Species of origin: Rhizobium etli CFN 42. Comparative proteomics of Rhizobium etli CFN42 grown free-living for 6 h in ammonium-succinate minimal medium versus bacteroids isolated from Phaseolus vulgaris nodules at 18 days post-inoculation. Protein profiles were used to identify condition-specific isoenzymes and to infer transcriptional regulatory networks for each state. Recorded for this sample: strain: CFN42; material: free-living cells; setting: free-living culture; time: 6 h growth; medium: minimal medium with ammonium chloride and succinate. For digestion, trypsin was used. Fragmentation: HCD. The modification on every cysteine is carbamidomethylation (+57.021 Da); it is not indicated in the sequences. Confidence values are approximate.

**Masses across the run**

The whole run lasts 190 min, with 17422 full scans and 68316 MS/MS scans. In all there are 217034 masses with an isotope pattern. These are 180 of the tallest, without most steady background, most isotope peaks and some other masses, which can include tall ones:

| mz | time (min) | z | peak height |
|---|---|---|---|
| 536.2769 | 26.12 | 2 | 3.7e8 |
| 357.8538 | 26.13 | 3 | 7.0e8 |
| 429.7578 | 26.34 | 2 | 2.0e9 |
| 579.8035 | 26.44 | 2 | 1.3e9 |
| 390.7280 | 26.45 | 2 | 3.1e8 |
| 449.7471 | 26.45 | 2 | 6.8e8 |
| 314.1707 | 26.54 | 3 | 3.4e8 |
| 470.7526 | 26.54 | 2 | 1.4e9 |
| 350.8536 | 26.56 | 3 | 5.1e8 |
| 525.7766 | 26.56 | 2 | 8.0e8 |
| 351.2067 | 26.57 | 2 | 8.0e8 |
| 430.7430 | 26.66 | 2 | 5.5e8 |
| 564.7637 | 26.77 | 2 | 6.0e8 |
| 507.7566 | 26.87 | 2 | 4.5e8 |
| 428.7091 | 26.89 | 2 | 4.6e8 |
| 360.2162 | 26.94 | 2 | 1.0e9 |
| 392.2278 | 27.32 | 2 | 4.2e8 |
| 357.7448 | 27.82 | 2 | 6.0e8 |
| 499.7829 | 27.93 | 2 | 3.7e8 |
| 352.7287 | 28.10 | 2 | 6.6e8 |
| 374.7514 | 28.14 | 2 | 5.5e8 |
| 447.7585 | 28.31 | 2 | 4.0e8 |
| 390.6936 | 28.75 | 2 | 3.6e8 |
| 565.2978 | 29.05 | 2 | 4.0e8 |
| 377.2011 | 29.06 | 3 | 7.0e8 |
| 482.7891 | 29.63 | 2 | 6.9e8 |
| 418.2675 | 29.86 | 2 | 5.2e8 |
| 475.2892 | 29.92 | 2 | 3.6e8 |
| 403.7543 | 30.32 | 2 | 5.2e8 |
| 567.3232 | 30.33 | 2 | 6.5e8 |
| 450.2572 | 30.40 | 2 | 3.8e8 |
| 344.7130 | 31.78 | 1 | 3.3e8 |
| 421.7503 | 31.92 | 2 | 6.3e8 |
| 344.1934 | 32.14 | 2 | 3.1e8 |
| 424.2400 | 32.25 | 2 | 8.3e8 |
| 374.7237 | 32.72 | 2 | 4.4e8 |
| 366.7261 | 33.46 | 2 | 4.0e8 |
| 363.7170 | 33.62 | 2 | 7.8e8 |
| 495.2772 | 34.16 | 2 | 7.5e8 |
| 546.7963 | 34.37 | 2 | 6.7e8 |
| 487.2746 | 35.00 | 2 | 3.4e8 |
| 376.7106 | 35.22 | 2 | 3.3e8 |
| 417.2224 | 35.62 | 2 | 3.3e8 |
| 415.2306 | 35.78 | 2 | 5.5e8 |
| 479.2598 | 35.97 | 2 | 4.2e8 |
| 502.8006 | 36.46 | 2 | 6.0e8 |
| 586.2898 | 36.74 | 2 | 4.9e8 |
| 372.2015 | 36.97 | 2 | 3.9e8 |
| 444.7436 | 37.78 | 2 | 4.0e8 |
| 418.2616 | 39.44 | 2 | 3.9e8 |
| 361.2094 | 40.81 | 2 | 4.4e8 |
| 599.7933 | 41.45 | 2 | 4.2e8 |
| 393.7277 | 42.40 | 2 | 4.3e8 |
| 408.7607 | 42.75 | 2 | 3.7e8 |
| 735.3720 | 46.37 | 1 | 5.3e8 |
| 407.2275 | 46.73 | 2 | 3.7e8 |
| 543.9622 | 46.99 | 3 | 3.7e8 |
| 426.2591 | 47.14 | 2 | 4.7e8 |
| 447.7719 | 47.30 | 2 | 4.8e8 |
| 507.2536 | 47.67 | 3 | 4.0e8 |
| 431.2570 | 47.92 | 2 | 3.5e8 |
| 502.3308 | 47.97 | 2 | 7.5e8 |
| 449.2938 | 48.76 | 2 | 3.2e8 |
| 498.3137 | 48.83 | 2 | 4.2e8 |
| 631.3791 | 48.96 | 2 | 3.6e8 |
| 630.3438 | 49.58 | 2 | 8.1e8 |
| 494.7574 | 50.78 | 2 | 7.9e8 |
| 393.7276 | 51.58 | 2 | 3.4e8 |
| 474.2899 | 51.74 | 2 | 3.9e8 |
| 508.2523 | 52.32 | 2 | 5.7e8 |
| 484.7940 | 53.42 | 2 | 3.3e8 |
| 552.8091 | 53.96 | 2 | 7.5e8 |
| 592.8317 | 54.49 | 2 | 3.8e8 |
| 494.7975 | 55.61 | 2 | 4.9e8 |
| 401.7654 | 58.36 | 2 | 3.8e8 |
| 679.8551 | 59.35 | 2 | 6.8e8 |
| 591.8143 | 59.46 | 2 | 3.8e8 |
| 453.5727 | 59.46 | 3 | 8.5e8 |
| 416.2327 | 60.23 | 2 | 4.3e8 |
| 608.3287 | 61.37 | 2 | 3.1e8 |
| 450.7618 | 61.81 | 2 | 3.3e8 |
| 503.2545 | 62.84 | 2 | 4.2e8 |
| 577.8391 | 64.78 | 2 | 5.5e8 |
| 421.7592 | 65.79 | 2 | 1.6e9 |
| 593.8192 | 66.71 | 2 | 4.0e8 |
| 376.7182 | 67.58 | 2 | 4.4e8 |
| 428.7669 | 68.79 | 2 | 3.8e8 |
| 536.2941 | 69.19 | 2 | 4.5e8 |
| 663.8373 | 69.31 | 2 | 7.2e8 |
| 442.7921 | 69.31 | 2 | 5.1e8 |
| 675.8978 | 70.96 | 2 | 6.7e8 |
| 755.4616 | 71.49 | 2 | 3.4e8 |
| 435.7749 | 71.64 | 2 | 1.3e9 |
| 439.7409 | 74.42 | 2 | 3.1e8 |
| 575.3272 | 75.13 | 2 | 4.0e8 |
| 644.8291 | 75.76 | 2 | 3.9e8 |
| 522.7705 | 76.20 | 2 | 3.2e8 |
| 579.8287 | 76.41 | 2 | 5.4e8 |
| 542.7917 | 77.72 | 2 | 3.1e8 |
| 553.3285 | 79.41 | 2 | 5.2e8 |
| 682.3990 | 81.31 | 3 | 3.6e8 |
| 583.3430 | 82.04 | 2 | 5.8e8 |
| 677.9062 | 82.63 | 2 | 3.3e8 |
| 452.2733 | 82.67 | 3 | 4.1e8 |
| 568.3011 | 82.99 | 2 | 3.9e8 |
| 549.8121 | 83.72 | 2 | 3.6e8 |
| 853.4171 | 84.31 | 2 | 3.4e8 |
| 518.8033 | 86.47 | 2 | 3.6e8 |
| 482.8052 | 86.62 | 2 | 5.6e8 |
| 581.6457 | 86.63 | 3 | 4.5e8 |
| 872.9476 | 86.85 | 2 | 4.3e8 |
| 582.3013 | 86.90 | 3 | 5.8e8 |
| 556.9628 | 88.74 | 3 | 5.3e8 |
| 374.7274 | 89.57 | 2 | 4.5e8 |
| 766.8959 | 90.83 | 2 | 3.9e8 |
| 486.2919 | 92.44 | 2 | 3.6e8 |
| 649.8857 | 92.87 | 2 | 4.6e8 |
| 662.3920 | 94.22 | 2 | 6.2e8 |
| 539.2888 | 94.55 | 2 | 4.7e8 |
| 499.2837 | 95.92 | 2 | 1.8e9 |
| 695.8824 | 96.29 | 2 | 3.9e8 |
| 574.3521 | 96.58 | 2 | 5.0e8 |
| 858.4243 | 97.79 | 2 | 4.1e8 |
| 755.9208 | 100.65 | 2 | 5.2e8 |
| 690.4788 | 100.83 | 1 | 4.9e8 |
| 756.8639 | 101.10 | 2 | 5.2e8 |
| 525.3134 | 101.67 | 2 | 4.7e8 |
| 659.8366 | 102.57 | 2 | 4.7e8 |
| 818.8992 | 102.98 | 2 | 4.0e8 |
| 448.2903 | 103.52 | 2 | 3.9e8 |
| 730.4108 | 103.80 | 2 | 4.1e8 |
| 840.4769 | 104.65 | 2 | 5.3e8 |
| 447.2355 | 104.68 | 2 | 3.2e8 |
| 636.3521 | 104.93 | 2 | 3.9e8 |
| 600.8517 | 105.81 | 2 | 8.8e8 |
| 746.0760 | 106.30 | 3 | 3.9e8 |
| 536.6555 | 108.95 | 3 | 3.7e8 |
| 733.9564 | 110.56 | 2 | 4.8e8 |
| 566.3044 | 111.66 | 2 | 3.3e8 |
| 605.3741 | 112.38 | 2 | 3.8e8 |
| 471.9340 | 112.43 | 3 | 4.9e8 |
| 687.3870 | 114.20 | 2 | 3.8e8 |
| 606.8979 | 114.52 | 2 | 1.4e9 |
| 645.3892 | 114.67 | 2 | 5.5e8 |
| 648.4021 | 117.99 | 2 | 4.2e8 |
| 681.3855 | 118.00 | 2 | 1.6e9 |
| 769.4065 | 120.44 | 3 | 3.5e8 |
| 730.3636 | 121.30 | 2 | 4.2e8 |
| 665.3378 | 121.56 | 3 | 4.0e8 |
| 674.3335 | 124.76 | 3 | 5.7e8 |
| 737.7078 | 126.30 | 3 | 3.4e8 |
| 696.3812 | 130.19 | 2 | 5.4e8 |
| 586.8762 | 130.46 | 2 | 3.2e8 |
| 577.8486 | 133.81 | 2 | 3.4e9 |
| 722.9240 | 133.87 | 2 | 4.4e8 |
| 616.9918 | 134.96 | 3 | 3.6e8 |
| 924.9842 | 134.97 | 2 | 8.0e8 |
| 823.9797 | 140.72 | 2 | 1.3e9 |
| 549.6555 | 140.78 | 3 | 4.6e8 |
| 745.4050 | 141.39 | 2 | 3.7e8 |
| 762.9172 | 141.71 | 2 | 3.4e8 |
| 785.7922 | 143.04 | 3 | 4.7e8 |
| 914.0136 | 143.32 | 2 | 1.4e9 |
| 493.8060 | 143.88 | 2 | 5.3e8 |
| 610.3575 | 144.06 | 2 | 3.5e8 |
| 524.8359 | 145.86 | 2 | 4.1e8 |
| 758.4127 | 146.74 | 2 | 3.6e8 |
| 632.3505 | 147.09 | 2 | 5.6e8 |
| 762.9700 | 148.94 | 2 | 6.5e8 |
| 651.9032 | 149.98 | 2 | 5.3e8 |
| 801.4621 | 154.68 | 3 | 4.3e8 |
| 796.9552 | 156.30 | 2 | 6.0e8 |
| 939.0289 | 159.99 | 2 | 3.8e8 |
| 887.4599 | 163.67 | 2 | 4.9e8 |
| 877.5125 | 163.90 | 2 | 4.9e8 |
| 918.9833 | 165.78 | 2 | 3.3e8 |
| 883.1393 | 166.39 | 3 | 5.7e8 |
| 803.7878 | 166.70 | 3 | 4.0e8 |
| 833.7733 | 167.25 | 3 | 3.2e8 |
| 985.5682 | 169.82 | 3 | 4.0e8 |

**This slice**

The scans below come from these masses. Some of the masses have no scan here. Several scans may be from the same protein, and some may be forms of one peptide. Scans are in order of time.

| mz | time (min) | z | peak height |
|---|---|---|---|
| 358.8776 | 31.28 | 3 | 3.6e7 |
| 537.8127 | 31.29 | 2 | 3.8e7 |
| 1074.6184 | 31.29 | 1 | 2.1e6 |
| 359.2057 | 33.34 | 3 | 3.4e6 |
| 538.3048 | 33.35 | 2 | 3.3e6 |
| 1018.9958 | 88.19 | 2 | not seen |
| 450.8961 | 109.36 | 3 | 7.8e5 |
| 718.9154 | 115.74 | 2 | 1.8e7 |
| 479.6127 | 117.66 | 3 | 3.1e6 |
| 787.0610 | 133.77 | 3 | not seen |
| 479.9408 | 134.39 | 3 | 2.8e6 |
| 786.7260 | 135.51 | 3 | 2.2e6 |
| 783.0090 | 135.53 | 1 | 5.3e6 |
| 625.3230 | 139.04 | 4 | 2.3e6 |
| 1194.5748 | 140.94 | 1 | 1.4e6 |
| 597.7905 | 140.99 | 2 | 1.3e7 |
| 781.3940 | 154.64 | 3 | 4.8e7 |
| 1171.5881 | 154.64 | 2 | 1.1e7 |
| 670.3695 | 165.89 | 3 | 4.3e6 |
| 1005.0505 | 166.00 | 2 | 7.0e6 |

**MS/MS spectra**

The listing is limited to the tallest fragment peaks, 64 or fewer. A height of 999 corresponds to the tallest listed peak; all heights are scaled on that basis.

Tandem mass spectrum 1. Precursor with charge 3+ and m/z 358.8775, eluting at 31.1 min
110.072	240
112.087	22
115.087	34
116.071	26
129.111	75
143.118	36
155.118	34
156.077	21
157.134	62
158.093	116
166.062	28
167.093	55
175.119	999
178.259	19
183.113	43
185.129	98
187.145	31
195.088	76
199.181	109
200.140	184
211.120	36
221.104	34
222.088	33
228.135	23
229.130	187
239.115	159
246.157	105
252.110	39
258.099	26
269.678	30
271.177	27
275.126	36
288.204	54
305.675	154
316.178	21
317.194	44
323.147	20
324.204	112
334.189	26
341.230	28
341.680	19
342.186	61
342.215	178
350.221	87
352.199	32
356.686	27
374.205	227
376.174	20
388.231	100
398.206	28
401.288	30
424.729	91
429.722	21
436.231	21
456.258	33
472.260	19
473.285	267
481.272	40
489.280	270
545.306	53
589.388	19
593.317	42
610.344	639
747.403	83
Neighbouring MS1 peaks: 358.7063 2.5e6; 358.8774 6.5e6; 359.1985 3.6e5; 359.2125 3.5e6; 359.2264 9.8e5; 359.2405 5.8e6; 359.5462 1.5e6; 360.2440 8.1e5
Peptide call: ILTHHNALR
Probability: 99%
Assigned peaks: 175.119 y_1, 610.344 y_5, 473.285 y_4, 110.072 H immonium, 374.205 y_6²⁺, 342.215 y_3-NH3, 239.115 internal TH, 305.675 y_5²⁺, 158.093 y_1-NH3, 199.181 a_2, 185.129 internal AL, 424.729 y_7²⁺, 747.403 y_6, 157.134 internal AL-CO, 288.204 y_2, 593.317 y_5-NH3, 481.272 y_8²⁺, 252.110 internal HN, 211.120 internal TH-CO, 275.126 internal HH, 221.104 internal TH-H2O, 456.258 y_4-NH3, 352.199 internal LTH, 341.230 y_3-H2O, 271.177 y_2-NH3, 334.189 internal LTH-H2O, 112.087 R-NH3 immonium, 436.231 internal HNAL, 323.147 internal HNA, 376.174 internal THH

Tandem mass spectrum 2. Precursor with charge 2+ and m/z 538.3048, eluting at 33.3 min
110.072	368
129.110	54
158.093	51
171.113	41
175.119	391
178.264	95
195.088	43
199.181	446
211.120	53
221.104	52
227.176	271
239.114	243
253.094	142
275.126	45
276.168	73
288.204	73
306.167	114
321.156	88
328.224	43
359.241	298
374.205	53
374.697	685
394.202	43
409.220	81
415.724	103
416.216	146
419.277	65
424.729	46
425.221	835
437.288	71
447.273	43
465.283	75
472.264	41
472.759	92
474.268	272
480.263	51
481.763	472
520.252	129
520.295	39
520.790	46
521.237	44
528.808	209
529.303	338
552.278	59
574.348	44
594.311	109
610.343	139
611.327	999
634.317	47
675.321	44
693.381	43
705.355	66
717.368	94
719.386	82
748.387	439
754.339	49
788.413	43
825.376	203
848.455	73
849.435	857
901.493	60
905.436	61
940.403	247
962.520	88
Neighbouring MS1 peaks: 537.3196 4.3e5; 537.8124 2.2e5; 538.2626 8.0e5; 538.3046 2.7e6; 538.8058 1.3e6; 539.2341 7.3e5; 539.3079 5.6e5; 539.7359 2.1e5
Against scan 1, this peptide measures about 0.98 Da heavier. Shared peaks include scan 1's y_1 and y_2. Moved by the same mass, divided by the ion's charge: scan 1's y_4 to 474.268, y_5 to 611.327, y_5²⁺ to 306.167, y_6 to 748.387, y_6²⁺ to 374.697.
Peptide call: ILTHHN(+0.98)ALR
Probability: 99%
Assigned peaks: 611.327 y_5, 849.435 y_7, 425.221 y_7²⁺, 374.697 y_6²⁺, 481.763 y_8²⁺, 199.181 a_2, 748.387 y_6, 175.119 y_1, 110.072 H immonium, 529.303 precursor-H2O²⁺, 359.241 y_3, 474.268 y_4, 227.176 b_2, 239.114 internal TH, 416.216 y_7-H2O²⁺, 253.094 internal HN(+0.98), 306.167 y_5²⁺, 717.368 b_6, 472.759 y_8-H2O²⁺, 962.520 y_8, 465.283 b_4, 288.204 y_2, 437.288 a_4, 901.493 b_8, 211.120 internal TH-CO, 221.104 internal TH-H2O, 158.093 y_1-NH3, 275.126 internal HH, 328.224 b_3, 447.273 b_4-H2O, 788.413 b_7

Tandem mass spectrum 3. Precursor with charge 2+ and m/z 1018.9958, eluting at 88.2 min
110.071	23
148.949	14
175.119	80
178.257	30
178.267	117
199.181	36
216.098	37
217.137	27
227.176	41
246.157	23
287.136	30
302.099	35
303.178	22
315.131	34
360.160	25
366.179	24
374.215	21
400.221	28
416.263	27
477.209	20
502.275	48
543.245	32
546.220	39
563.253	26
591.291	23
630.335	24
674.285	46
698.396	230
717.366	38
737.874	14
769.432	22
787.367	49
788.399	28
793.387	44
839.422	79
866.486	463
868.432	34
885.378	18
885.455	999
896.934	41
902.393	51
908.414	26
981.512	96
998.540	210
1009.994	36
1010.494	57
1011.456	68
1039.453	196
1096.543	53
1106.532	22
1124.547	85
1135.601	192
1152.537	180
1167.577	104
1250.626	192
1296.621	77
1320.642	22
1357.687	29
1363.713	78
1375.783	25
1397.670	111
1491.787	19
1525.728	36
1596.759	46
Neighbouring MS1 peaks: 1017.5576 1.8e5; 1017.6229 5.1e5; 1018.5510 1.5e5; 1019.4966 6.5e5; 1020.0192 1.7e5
Peptide call: MLDGEQIDHLPASQGAQAR
Probability: 99%
Assigned peaks: 885.455 y_9, 998.540 y_10, 1039.453 b_9, 1250.626 y_12, 1135.601 y_11, 1152.537 b_10, 981.512 y_10-NH3, 1124.547 a_10, 175.119 y_1, 839.422 y_16²⁺, 1363.713 y_13, 1011.456 a_9, 1010.494 precursor-H2O²⁺ 13C, 902.393 b_8, 787.367 b_7, 502.275 y_5, 674.285 b_6, 896.934 y_17²⁺, 546.220 b_5, 717.366 y_7, 216.098 internal SQ, 1009.994 precursor-H2O²⁺, 302.099 internal DGE, 868.432 y_9-NH3, 315.131 internal GEQ, 287.136 internal ASQ, 788.399 y_8, 217.137 a_2, 360.160 b_3, 366.179 internal IDH, 630.335 y_6, 110.071 H immonium, 246.157 y_2, 374.215 y_3, 737.874 y_14-NH3²⁺

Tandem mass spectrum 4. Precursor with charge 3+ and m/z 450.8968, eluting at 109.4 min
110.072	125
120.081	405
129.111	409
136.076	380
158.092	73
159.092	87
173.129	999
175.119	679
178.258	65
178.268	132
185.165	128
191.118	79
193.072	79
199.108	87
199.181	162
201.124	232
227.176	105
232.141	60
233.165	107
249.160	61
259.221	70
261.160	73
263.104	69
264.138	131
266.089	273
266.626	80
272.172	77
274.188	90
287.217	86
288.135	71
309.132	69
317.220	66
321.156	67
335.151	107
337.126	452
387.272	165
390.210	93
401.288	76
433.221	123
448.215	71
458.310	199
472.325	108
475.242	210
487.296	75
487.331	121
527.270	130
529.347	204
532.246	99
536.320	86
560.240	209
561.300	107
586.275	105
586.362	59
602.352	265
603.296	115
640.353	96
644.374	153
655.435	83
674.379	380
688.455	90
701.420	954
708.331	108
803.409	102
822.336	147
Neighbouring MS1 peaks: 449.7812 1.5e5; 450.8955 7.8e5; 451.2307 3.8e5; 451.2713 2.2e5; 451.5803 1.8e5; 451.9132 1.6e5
Peptide call: RCGWFDAALVR
Probability: 99%
Assigned peaks: 175.119 y_1, 120.081 F immonium, 560.240 b_4, 529.347 y_5, 458.310 y_4, 387.272 y_3, 644.374 y_6, 822.336 b_6, 532.246 a_4, 274.188 y_2, 159.092 W immonium, 158.092 y_1-NH3

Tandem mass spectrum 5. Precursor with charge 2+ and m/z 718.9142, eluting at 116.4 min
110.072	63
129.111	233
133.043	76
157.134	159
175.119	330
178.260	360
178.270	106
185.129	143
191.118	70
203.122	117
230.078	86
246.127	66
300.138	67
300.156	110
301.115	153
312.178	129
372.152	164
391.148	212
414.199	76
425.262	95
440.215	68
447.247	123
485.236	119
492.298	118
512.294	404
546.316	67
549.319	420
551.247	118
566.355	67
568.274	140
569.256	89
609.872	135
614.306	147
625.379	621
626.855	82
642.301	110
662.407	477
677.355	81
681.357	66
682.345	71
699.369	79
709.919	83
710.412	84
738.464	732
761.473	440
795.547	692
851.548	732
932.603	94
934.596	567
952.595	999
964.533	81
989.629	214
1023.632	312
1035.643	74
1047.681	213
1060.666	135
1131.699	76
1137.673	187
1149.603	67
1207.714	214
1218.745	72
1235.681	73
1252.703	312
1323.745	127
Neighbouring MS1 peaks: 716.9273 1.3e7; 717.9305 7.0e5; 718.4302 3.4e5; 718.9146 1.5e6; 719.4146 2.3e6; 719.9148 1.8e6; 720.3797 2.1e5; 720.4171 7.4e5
Peptide call: IADNATLILSLHR
Probability: 99%
Assigned peaks: 952.595 y_8, 738.464 y_6, 851.548 y_7, 625.379 y_5, 512.294 y_4, 175.119 y_1, 1252.703 y_11, 1023.632 y_9, 1137.673 y_10, 372.152 internal ADNA, 157.134 a_2, 301.115 internal ADN, 185.129 b_2, 568.274 b_6-H2O, 312.178 y_2, 1323.745 y_12, 485.236 b_5, 300.156 b_3, 425.262 y_3, 569.256 b_6-NH3, 230.078 internal DN, 626.855 y_11²⁺, 699.369 b_7, 414.199 b_4, 1235.681 y_11-NH3, 682.345 b_7-NH3, 681.357 b_7-H2O, 110.072 H immonium

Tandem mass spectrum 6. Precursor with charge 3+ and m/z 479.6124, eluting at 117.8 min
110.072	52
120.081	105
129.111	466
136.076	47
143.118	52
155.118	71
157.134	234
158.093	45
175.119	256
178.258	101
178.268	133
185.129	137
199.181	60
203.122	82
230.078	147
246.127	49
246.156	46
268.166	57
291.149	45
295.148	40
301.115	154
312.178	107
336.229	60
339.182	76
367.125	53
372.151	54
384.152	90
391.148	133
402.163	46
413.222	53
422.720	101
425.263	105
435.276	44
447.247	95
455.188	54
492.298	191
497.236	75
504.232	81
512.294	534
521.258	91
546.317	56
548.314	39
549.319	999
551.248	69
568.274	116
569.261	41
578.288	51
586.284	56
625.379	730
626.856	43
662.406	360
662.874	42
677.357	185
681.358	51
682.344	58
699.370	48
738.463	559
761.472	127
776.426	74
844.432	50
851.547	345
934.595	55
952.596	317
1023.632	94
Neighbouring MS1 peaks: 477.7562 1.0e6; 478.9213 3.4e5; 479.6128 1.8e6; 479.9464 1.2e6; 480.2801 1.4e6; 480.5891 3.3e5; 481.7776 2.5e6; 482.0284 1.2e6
The same neutral mass as scan 5, in a different charge state. Shared peaks include that scan's y_3, y_4, y_5, y_6, y_7, y_8, y_9 and y_11²⁺.
Peptide call: IADNATLILSLHR
Probability: 99%
Assigned peaks: 625.379 y_5, 738.463 y_6, 512.294 y_4, 851.547 y_7, 952.596 y_8, 175.119 y_1, 157.134 a_2, 301.115 internal ADN, 230.078 internal DN, 185.129 b_2, 568.274 b_6-H2O, 312.178 y_2, 425.263 y_3, 1023.632 y_9, 682.344 b_7-NH3, 586.284 b_6, 372.151 internal ADNA, 110.072 H immonium, 681.358 b_7-H2O, 699.370 b_7, 402.163 internal DNAT, 158.093 y_1-NH3, 626.856 y_11²⁺, 569.261 b_6-NH3

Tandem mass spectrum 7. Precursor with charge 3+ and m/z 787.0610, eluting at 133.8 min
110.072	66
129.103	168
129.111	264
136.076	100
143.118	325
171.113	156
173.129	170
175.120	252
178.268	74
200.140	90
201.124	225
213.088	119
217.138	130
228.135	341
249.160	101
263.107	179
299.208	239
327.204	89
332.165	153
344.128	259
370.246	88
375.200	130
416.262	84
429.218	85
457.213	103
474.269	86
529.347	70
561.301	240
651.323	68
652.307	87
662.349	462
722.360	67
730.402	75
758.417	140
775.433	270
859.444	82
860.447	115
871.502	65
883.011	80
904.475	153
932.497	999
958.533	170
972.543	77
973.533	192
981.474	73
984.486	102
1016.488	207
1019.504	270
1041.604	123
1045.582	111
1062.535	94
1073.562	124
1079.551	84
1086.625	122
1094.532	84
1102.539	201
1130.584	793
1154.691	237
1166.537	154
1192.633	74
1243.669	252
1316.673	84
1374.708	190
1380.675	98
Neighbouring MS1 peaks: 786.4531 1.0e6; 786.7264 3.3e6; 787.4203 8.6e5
Peptide call: GLGVAEVSHQTIM(+15.99)DELTSVAER with an M+1 precursor
Probability: 99%
Assigned peaks: 662.349 y_6, 228.135 b_3, 143.118 a_2, 775.433 y_7, 1019.504 y_9, 175.120 y_1, 561.301 y_5, 299.208 a_4, 1016.488 y_18²⁺, 1102.539 y_10-CH4SO, 171.113 b_2, 1166.537 y_10, 904.475 y_8, 375.200 y_3, 984.486 y_18-CH4SO²⁺, 1380.675 y_12, 1062.535 y_20-CH4SO²⁺, 200.140 a_3, 327.204 b_4, 474.269 y_4, 1079.551 b_11, 1316.673 y_12-CH4SO, 1094.532 y_20²⁺, 1192.633 b_12, 110.072 H immonium

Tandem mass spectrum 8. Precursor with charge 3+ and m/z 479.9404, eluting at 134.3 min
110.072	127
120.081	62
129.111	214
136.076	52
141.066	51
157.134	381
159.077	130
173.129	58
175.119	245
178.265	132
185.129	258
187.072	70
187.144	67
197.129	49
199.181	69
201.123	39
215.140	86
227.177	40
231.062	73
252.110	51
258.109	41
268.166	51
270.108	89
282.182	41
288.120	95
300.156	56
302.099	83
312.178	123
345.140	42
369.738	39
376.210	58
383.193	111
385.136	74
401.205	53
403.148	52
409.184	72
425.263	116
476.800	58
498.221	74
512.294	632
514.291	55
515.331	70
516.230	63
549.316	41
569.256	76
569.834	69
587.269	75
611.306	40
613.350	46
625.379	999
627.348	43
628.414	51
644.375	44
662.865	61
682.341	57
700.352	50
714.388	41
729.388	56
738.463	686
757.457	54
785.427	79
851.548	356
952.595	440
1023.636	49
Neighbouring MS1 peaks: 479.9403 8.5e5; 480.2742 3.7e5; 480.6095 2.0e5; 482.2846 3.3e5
Relative to scan 6, the neutral mass is about 0.98 Da heavier. The peaks in common include scan 6's y_2, y_3, y_4, y_5, y_6, y_7, y_8 and y_9. Moved by the same mass, divided by the ion's charge: scan 6's b_6 to 587.269, b_7 to 700.352, y_11²⁺ to 627.348.
Peptide call: IADN(+0.98)ATLILSLHR
Probability: 98%
Assigned peaks: 625.379 y_5, 738.463 y_6, 512.294 y_4, 952.595 y_8, 157.134 a_2, 851.548 y_7, 185.129 b_2, 175.119 y_1, 159.077 internal AD-CO, 110.072 H immonium, 312.178 y_2, 425.263 y_3, 288.120 internal N(+0.98)AT, 270.108 internal N(+0.98)AT-H2O, 215.140 internal TL, 302.099 internal ADN(+0.98), 569.256 b_6-H2O, 587.269 b_6, 231.062 internal DN(+0.98), 187.072 internal AD, 199.181 internal LI-CO, 569.834 y_10²⁺, 187.144 internal TL-CO, 662.865 y_12²⁺, 476.800 y_8²⁺, 173.129 internal LS-CO, 682.341 b_7-H2O, 300.156 b_3, 401.205 internal N(+0.98)ATL, 403.148 internal DN(+0.98)AT, 700.352 b_7, 1023.636 y_9, 197.129 internal TL-H2O, 627.348 y_11²⁺, 227.177 internal LI, 369.738 y_6²⁺, 201.123 internal LS

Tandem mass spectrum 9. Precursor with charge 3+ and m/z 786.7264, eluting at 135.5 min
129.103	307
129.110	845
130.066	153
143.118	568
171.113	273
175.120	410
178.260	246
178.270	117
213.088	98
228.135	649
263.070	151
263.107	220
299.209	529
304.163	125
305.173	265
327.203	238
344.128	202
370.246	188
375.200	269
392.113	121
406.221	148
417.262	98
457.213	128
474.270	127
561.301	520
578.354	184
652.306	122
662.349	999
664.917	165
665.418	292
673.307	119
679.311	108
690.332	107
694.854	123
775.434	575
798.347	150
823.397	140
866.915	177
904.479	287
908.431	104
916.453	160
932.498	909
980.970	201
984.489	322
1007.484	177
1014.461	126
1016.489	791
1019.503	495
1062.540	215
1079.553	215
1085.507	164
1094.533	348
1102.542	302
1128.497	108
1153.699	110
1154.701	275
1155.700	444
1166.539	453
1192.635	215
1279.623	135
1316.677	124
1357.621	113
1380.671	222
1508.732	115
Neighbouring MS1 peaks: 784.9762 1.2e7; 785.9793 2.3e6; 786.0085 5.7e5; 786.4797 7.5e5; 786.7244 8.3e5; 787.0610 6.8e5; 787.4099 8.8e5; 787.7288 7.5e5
Peptide call: GLGVAEVSHQTIM(+15.99)DELTSVAER
Probability: 99%
Assigned peaks: 662.349 y_6, 1016.489 y_18²⁺, 228.135 b_3, 775.434 y_7, 143.118 a_2, 299.209 a_4, 561.301 y_5, 1019.503 y_9, 1166.539 y_10, 175.120 y_1, 1094.533 y_20²⁺, 984.489 y_18-CH4SO²⁺, 1102.542 y_10-CH4SO, 904.479 y_8, 171.113 b_2, 375.200 y_3, 327.203 b_4, 1380.671 y_12, 1062.540 y_20-CH4SO²⁺, 1079.553 b_11, 1192.635 b_12, 980.970 y_17²⁺, 1007.484 y_18-H2O²⁺, 866.915 y_15²⁺, 916.453 y_16²⁺, 263.070 internal M(+15.99)D, 823.397 y_14²⁺, 1279.623 y_11, 474.270 y_4, 304.163 y_2, 1316.677 y_12-CH4SO, 392.113 internal M(+15.99)DE, 1508.732 y_13

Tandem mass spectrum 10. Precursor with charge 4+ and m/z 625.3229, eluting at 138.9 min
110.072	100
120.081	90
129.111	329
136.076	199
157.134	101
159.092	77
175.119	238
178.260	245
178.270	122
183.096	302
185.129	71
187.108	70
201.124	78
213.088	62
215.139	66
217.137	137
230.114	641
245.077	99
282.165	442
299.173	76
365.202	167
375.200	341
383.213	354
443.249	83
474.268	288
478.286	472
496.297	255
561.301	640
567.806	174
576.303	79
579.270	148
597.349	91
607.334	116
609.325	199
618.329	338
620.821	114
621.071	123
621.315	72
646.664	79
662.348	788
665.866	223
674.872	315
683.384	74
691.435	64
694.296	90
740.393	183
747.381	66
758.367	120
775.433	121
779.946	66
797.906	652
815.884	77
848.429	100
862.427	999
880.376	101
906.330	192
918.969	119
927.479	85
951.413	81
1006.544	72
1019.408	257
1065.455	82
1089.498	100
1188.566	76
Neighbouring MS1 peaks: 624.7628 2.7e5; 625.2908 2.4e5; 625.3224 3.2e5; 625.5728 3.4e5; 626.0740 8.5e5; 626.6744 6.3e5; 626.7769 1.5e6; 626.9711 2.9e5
Relative to scan 9, the neutral mass is about 140.11 Da heavier. Shared peaks include scan 9's y_1, y_3, y_4, y_5, y_6 and y_7.
Peptide call: RGLGVAEVSHQTIMDELTSVAER
Probability: 99%
Assigned peaks: 862.427 b_16²⁺, 662.348 y_6, 797.906 b_15²⁺, 230.114 internal QT, 561.301 y_5, 375.200 y_3, 618.329 b_12²⁺, 674.872 b_13²⁺, 474.268 y_4, 175.119 y_1, 665.866 b_13-H2O²⁺, 609.325 b_12-H2O²⁺, 740.393 b_14²⁺, 567.806 b_11²⁺, 621.071 precursor-NH3⁴⁺, 775.433 y_7, 918.969 b_17²⁺, 620.821 precursor-H2O⁴⁺, 110.072 H immonium, 245.077 internal DE, 646.664 b_18³⁺, 683.384 b_7, 1006.544 b_10, 187.108 internal VS, 215.139 internal TI

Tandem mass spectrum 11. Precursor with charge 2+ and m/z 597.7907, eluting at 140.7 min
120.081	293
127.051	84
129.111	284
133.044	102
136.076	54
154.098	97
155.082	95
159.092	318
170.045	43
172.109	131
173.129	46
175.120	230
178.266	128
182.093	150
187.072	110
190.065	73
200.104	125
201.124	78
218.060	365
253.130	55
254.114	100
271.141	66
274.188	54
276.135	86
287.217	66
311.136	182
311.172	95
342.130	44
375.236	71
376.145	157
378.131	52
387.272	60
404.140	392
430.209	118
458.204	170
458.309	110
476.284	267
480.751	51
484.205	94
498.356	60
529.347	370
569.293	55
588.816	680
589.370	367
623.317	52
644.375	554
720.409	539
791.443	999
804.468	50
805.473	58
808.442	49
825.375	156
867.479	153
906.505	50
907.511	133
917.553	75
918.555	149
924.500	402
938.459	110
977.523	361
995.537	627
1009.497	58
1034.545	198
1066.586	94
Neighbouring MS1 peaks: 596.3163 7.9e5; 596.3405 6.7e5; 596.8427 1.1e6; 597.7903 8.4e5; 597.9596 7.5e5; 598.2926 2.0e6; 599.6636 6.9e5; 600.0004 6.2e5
Relative to scan 4, this peptide measures about 156.10 Da lighter. The peaks in common include that scan's y_1, y_2, y_3, y_4, y_5 and y_6. Moved by the same mass: scan 4's b_4 to 404.140 (b_3 here).
Peptide call: CGWFDAALVR
Probability: 99%
Assigned peaks: 791.443 y_7, 644.375 y_6, 404.140 b_3, 529.347 y_5, 218.060 b_2, 977.523 y_8, 159.092 W immonium, 120.081 F immonium, 175.120 y_1, 1034.545 y_9, 376.145 a_3, 187.072 internal DA, 458.309 y_4, 133.044 a_1, 190.065 a_2, 387.272 y_3, 274.188 y_2, 480.751 y_8-NH3²⁺

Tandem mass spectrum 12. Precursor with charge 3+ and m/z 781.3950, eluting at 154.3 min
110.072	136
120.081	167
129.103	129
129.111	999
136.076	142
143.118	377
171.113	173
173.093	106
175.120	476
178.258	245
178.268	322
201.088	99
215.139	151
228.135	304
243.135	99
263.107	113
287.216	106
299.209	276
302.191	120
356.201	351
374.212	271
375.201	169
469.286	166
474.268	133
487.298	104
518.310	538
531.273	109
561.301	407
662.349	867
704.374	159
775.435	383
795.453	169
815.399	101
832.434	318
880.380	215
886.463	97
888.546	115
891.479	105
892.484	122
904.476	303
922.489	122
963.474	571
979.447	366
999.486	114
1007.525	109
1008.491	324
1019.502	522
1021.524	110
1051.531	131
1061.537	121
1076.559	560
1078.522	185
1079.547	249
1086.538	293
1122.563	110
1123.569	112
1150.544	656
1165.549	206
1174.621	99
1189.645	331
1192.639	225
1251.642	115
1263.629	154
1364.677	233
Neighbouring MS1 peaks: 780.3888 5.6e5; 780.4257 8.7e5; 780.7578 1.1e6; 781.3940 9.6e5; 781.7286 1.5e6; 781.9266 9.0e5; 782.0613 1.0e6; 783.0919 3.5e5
Against scan 9, the neutral mass is about 15.99 Da lighter. The peaks in common include that scan's y_1, y_3, y_4, y_5, y_6, y_7, y_8 and y_9. Shifted by that mass, divided by the ion's charge: scan 9's y_10 to 1150.544, y_11 to 1263.629, y_12 to 1364.677, y_14²⁺ to 815.399, y_18²⁺ to 1008.491.
Peptide call: GLGVAEVSHQTIMDELTSVAER
Probability: 99%
Assigned peaks: 662.349 y_6, 1150.544 y_10, 1019.502 y_9, 175.120 y_1, 561.301 y_5, 775.435 y_7, 143.118 a_2, 1008.491 y_18²⁺, 832.434 b_9-H2O, 228.135 b_3, 904.476 y_8, 1086.538 y_20²⁺, 1079.547 b_11, 1364.677 y_12, 1192.639 b_12, 171.113 b_2, 375.201 y_3, 1263.629 y_11, 215.139 internal TI, 110.072 H immonium, 474.268 y_4, 1061.537 b_11-H2O, 999.486 y_18-H2O²⁺, 531.273 b_11-H2O²⁺, 173.093 internal AE-CO, 815.399 y_14²⁺, 243.135 internal EL, 201.088 internal AE, 1174.621 b_12-H2O, 886.463 y_8-H2O

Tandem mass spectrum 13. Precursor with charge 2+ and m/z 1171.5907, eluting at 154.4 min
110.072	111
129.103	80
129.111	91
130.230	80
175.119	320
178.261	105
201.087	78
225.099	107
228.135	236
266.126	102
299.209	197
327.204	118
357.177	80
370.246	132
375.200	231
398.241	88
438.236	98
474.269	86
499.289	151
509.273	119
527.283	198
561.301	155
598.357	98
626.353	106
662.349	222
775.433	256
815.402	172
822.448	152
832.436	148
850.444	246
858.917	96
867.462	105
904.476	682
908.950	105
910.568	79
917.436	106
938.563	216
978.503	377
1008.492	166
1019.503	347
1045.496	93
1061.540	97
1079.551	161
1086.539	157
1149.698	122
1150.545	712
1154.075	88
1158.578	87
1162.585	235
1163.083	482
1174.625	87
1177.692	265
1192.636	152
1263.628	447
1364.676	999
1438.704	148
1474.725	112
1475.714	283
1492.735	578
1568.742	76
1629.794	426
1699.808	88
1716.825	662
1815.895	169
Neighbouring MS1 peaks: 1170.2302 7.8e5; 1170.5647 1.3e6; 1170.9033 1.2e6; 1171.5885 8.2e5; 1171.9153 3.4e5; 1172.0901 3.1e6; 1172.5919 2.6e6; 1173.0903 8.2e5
The same neutral mass as scan 12, in a different charge state and at about the same time. Recurring here: scan 12's y_8, y_9, y_10, y_11, y_12, y_14²⁺, y_18²⁺ and y_20²⁺.
Peptide call: GLGVAEVSHQTIMDELTSVAER
Probability: 99%
Assigned peaks: 1364.676 y_12, 1150.545 y_10, 904.476 y_8, 1716.825 y_15, 1492.735 y_13, 1163.083 precursor-NH3²⁺, 1263.628 y_11, 1629.794 y_14, 978.503 b_10, 1019.503 y_9, 175.119 y_1, 1475.714 y_13-NH3, 775.433 y_7, 850.444 b_9, 228.135 b_3, 1162.585 precursor-H2O²⁺, 375.200 y_3, 662.349 y_6, 527.283 b_6, 299.209 a_4, 815.402 y_14²⁺, 1815.895 y_16, 1008.492 y_18²⁺, 1079.551 b_11, 1086.539 y_20²⁺, 561.301 y_5, 1192.636 b_12, 822.448 a_9, 499.289 a_6, 832.436 b_9-H2O, 1438.704 b_14, 370.246 a_5, 509.273 b_6-H2O, 327.204 b_4, 1474.725 y_13-H2O, 110.072 H immonium, 225.099 internal SH, 626.353 b_7, 266.126 internal HQ, 598.357 a_7, 1061.540 b_11-H2O, 858.917 y_15²⁺, 1699.808 y_15-NH3, 398.241 b_5, 1174.625 b_12-H2O, 474.269 y_4, 357.177 internal GVAE, 201.087 internal AE

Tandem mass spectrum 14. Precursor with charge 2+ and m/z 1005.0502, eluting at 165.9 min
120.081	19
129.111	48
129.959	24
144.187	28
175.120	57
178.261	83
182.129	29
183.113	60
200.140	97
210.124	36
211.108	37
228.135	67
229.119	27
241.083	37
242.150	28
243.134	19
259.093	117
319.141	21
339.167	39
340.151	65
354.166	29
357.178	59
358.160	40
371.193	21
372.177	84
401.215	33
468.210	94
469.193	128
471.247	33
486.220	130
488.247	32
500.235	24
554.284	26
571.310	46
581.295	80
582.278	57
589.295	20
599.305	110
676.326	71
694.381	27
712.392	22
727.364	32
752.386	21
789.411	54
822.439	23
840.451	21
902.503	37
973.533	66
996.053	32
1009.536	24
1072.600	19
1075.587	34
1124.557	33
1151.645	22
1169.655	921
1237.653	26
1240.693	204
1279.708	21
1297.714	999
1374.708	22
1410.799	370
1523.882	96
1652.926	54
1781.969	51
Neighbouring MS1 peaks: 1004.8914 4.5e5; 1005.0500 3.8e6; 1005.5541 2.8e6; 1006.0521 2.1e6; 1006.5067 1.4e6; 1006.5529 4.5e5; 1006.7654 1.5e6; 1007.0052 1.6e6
Peptide call: QVEELIGAPVALLSTSPER
Probability: 99%
Assigned peaks: 1297.714 y_13, 1169.655 y_11, 1410.799 y_14, 1240.693 y_12, 486.220 b_4, 469.193 b_4-NH3, 259.093 internal EE, 599.305 b_5, 200.140 a_2, 1523.882 y_15, 468.210 b_4-H2O, 372.177 internal EEL, 581.295 b_5-H2O, 676.326 y_6, 228.135 b_2, 973.533 y_9, 340.151 b_3-NH3, 357.178 b_3, 582.278 b_5-NH3, 175.120 y_1, 789.411 y_7, 1652.926 y_16, 1781.969 y_17, 571.310 a_5, 358.160 internal VEE, 339.167 b_3-H2O, 241.083 internal EE-H2O, 902.503 y_8, 211.108 b_2-NH3, 210.124 b_2-H2O, 471.247 internal VEEL, 401.215 y_3, 996.053 precursor-H2O²⁺, 488.247 y_4, 354.166 internal EEL-H2O, 242.150 internal IGA, 694.381 b_6-H2O, 229.119 internal VE, 822.439 b_8-H2O, 1151.645 y_11-H2O, 712.392 b_6, 752.386 b_7-NH3, 1279.708 y_13-H2O, 840.451 b_8, 589.295 y_5, 243.134 internal EL, 1072.600 y_10

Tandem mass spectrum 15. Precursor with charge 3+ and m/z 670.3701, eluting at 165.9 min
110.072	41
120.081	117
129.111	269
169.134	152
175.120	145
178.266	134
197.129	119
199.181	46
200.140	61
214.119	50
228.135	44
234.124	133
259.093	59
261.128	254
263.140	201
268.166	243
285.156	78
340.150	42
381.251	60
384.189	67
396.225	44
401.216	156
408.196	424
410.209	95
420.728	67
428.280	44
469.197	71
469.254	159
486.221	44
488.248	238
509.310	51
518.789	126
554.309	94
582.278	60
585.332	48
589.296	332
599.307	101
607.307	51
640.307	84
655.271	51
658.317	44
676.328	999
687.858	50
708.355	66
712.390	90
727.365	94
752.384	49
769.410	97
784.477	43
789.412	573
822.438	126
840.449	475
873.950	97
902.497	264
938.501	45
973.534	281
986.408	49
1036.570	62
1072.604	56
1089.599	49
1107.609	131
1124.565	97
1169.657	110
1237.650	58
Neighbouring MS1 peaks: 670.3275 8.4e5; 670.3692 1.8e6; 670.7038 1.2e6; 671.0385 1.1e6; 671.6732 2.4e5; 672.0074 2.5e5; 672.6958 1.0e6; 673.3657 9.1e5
The same neutral mass as scan 14, in a different charge state and at about the same time. Recurring here: scan 14's y_4, y_5, y_6, y_7, y_8, y_9, y_10 and y_11.
Peptide call: QVEELIGAPVALLSTSPER
Probability: 99%
Assigned peaks: 676.328 y_6, 789.412 y_7, 840.449 b_8, 589.296 y_5, 973.534 y_9, 902.497 y_8, 268.166 internal APV, 488.248 y_4, 401.216 y_3, 169.134 internal PV-CO, 175.120 y_1, 1107.609 b_11, 822.438 b_8-H2O, 197.129 internal PV, 1169.657 y_11, 599.307 b_5, 769.410 b_7, 712.390 b_6, 469.197 b_4-NH3, 384.189 y_3-NH3, 1036.570 b_10, 200.140 a_2, 381.251 internal PVAL, 582.278 b_5-NH3, 259.093 internal EE, 1072.604 y_10, 1089.599 b_11-H2O, 752.384 b_7-NH3, 585.332 y_11²⁺, 658.317 y_6-H2O, 486.221 b_4, 228.135 b_2, 340.150 b_3-NH3

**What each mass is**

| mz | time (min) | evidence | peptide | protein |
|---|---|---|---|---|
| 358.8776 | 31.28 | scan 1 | ILTHHNALR | purA |
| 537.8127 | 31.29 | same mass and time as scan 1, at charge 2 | ILTHHNALR | purA |
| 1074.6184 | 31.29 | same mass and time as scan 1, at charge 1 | ILTHHNALR | purA |
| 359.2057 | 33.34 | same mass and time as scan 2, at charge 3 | ILTHHN(+0.98)ALR | purA |
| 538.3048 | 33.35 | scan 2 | ILTHHN(+0.98)ALR | purA |
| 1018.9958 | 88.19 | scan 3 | MLDGEQIDHLPASQGAQAR | purA |
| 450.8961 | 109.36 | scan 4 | RCGWFDAALVR | purA |
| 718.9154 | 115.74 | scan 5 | IADNATLILSLHR | purA |
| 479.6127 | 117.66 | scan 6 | IADNATLILSLHR | purA |
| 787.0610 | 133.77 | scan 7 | GLGVAEVSHQTIM(+15.99)DELTSVAER with an M+1 precursor | purA |
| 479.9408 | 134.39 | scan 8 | IADN(+0.98)ATLILSLHR | purA |
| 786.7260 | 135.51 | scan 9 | GLGVAEVSHQTIM(+15.99)DELTSVAER | purA |
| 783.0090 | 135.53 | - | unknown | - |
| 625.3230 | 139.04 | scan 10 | RGLGVAEVSHQTIMDELTSVAER | purA |
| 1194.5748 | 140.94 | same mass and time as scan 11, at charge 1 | CGWFDAALVR | purA |
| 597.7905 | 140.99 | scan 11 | CGWFDAALVR | purA |
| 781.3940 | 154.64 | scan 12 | GLGVAEVSHQTIMDELTSVAER | purA |
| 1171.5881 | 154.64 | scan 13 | GLGVAEVSHQTIMDELTSVAER | purA |
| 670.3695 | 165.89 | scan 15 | QVEELIGAPVALLSTSPER | purA |
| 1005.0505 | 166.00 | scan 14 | QVEELIGAPVALLSTSPER | purA |

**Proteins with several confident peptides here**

- Scans 1, 2, 3, 4, 5, 6, 7, 8, 9, 10, 11, 12, 13, 14 and 15: 8 peptides of Adenylosuccinate synthetase (purA, Q2K4X9). These scans cover residues 100-112, 167-198, 308-318, 350-368 and 402-420 of its 432 residues.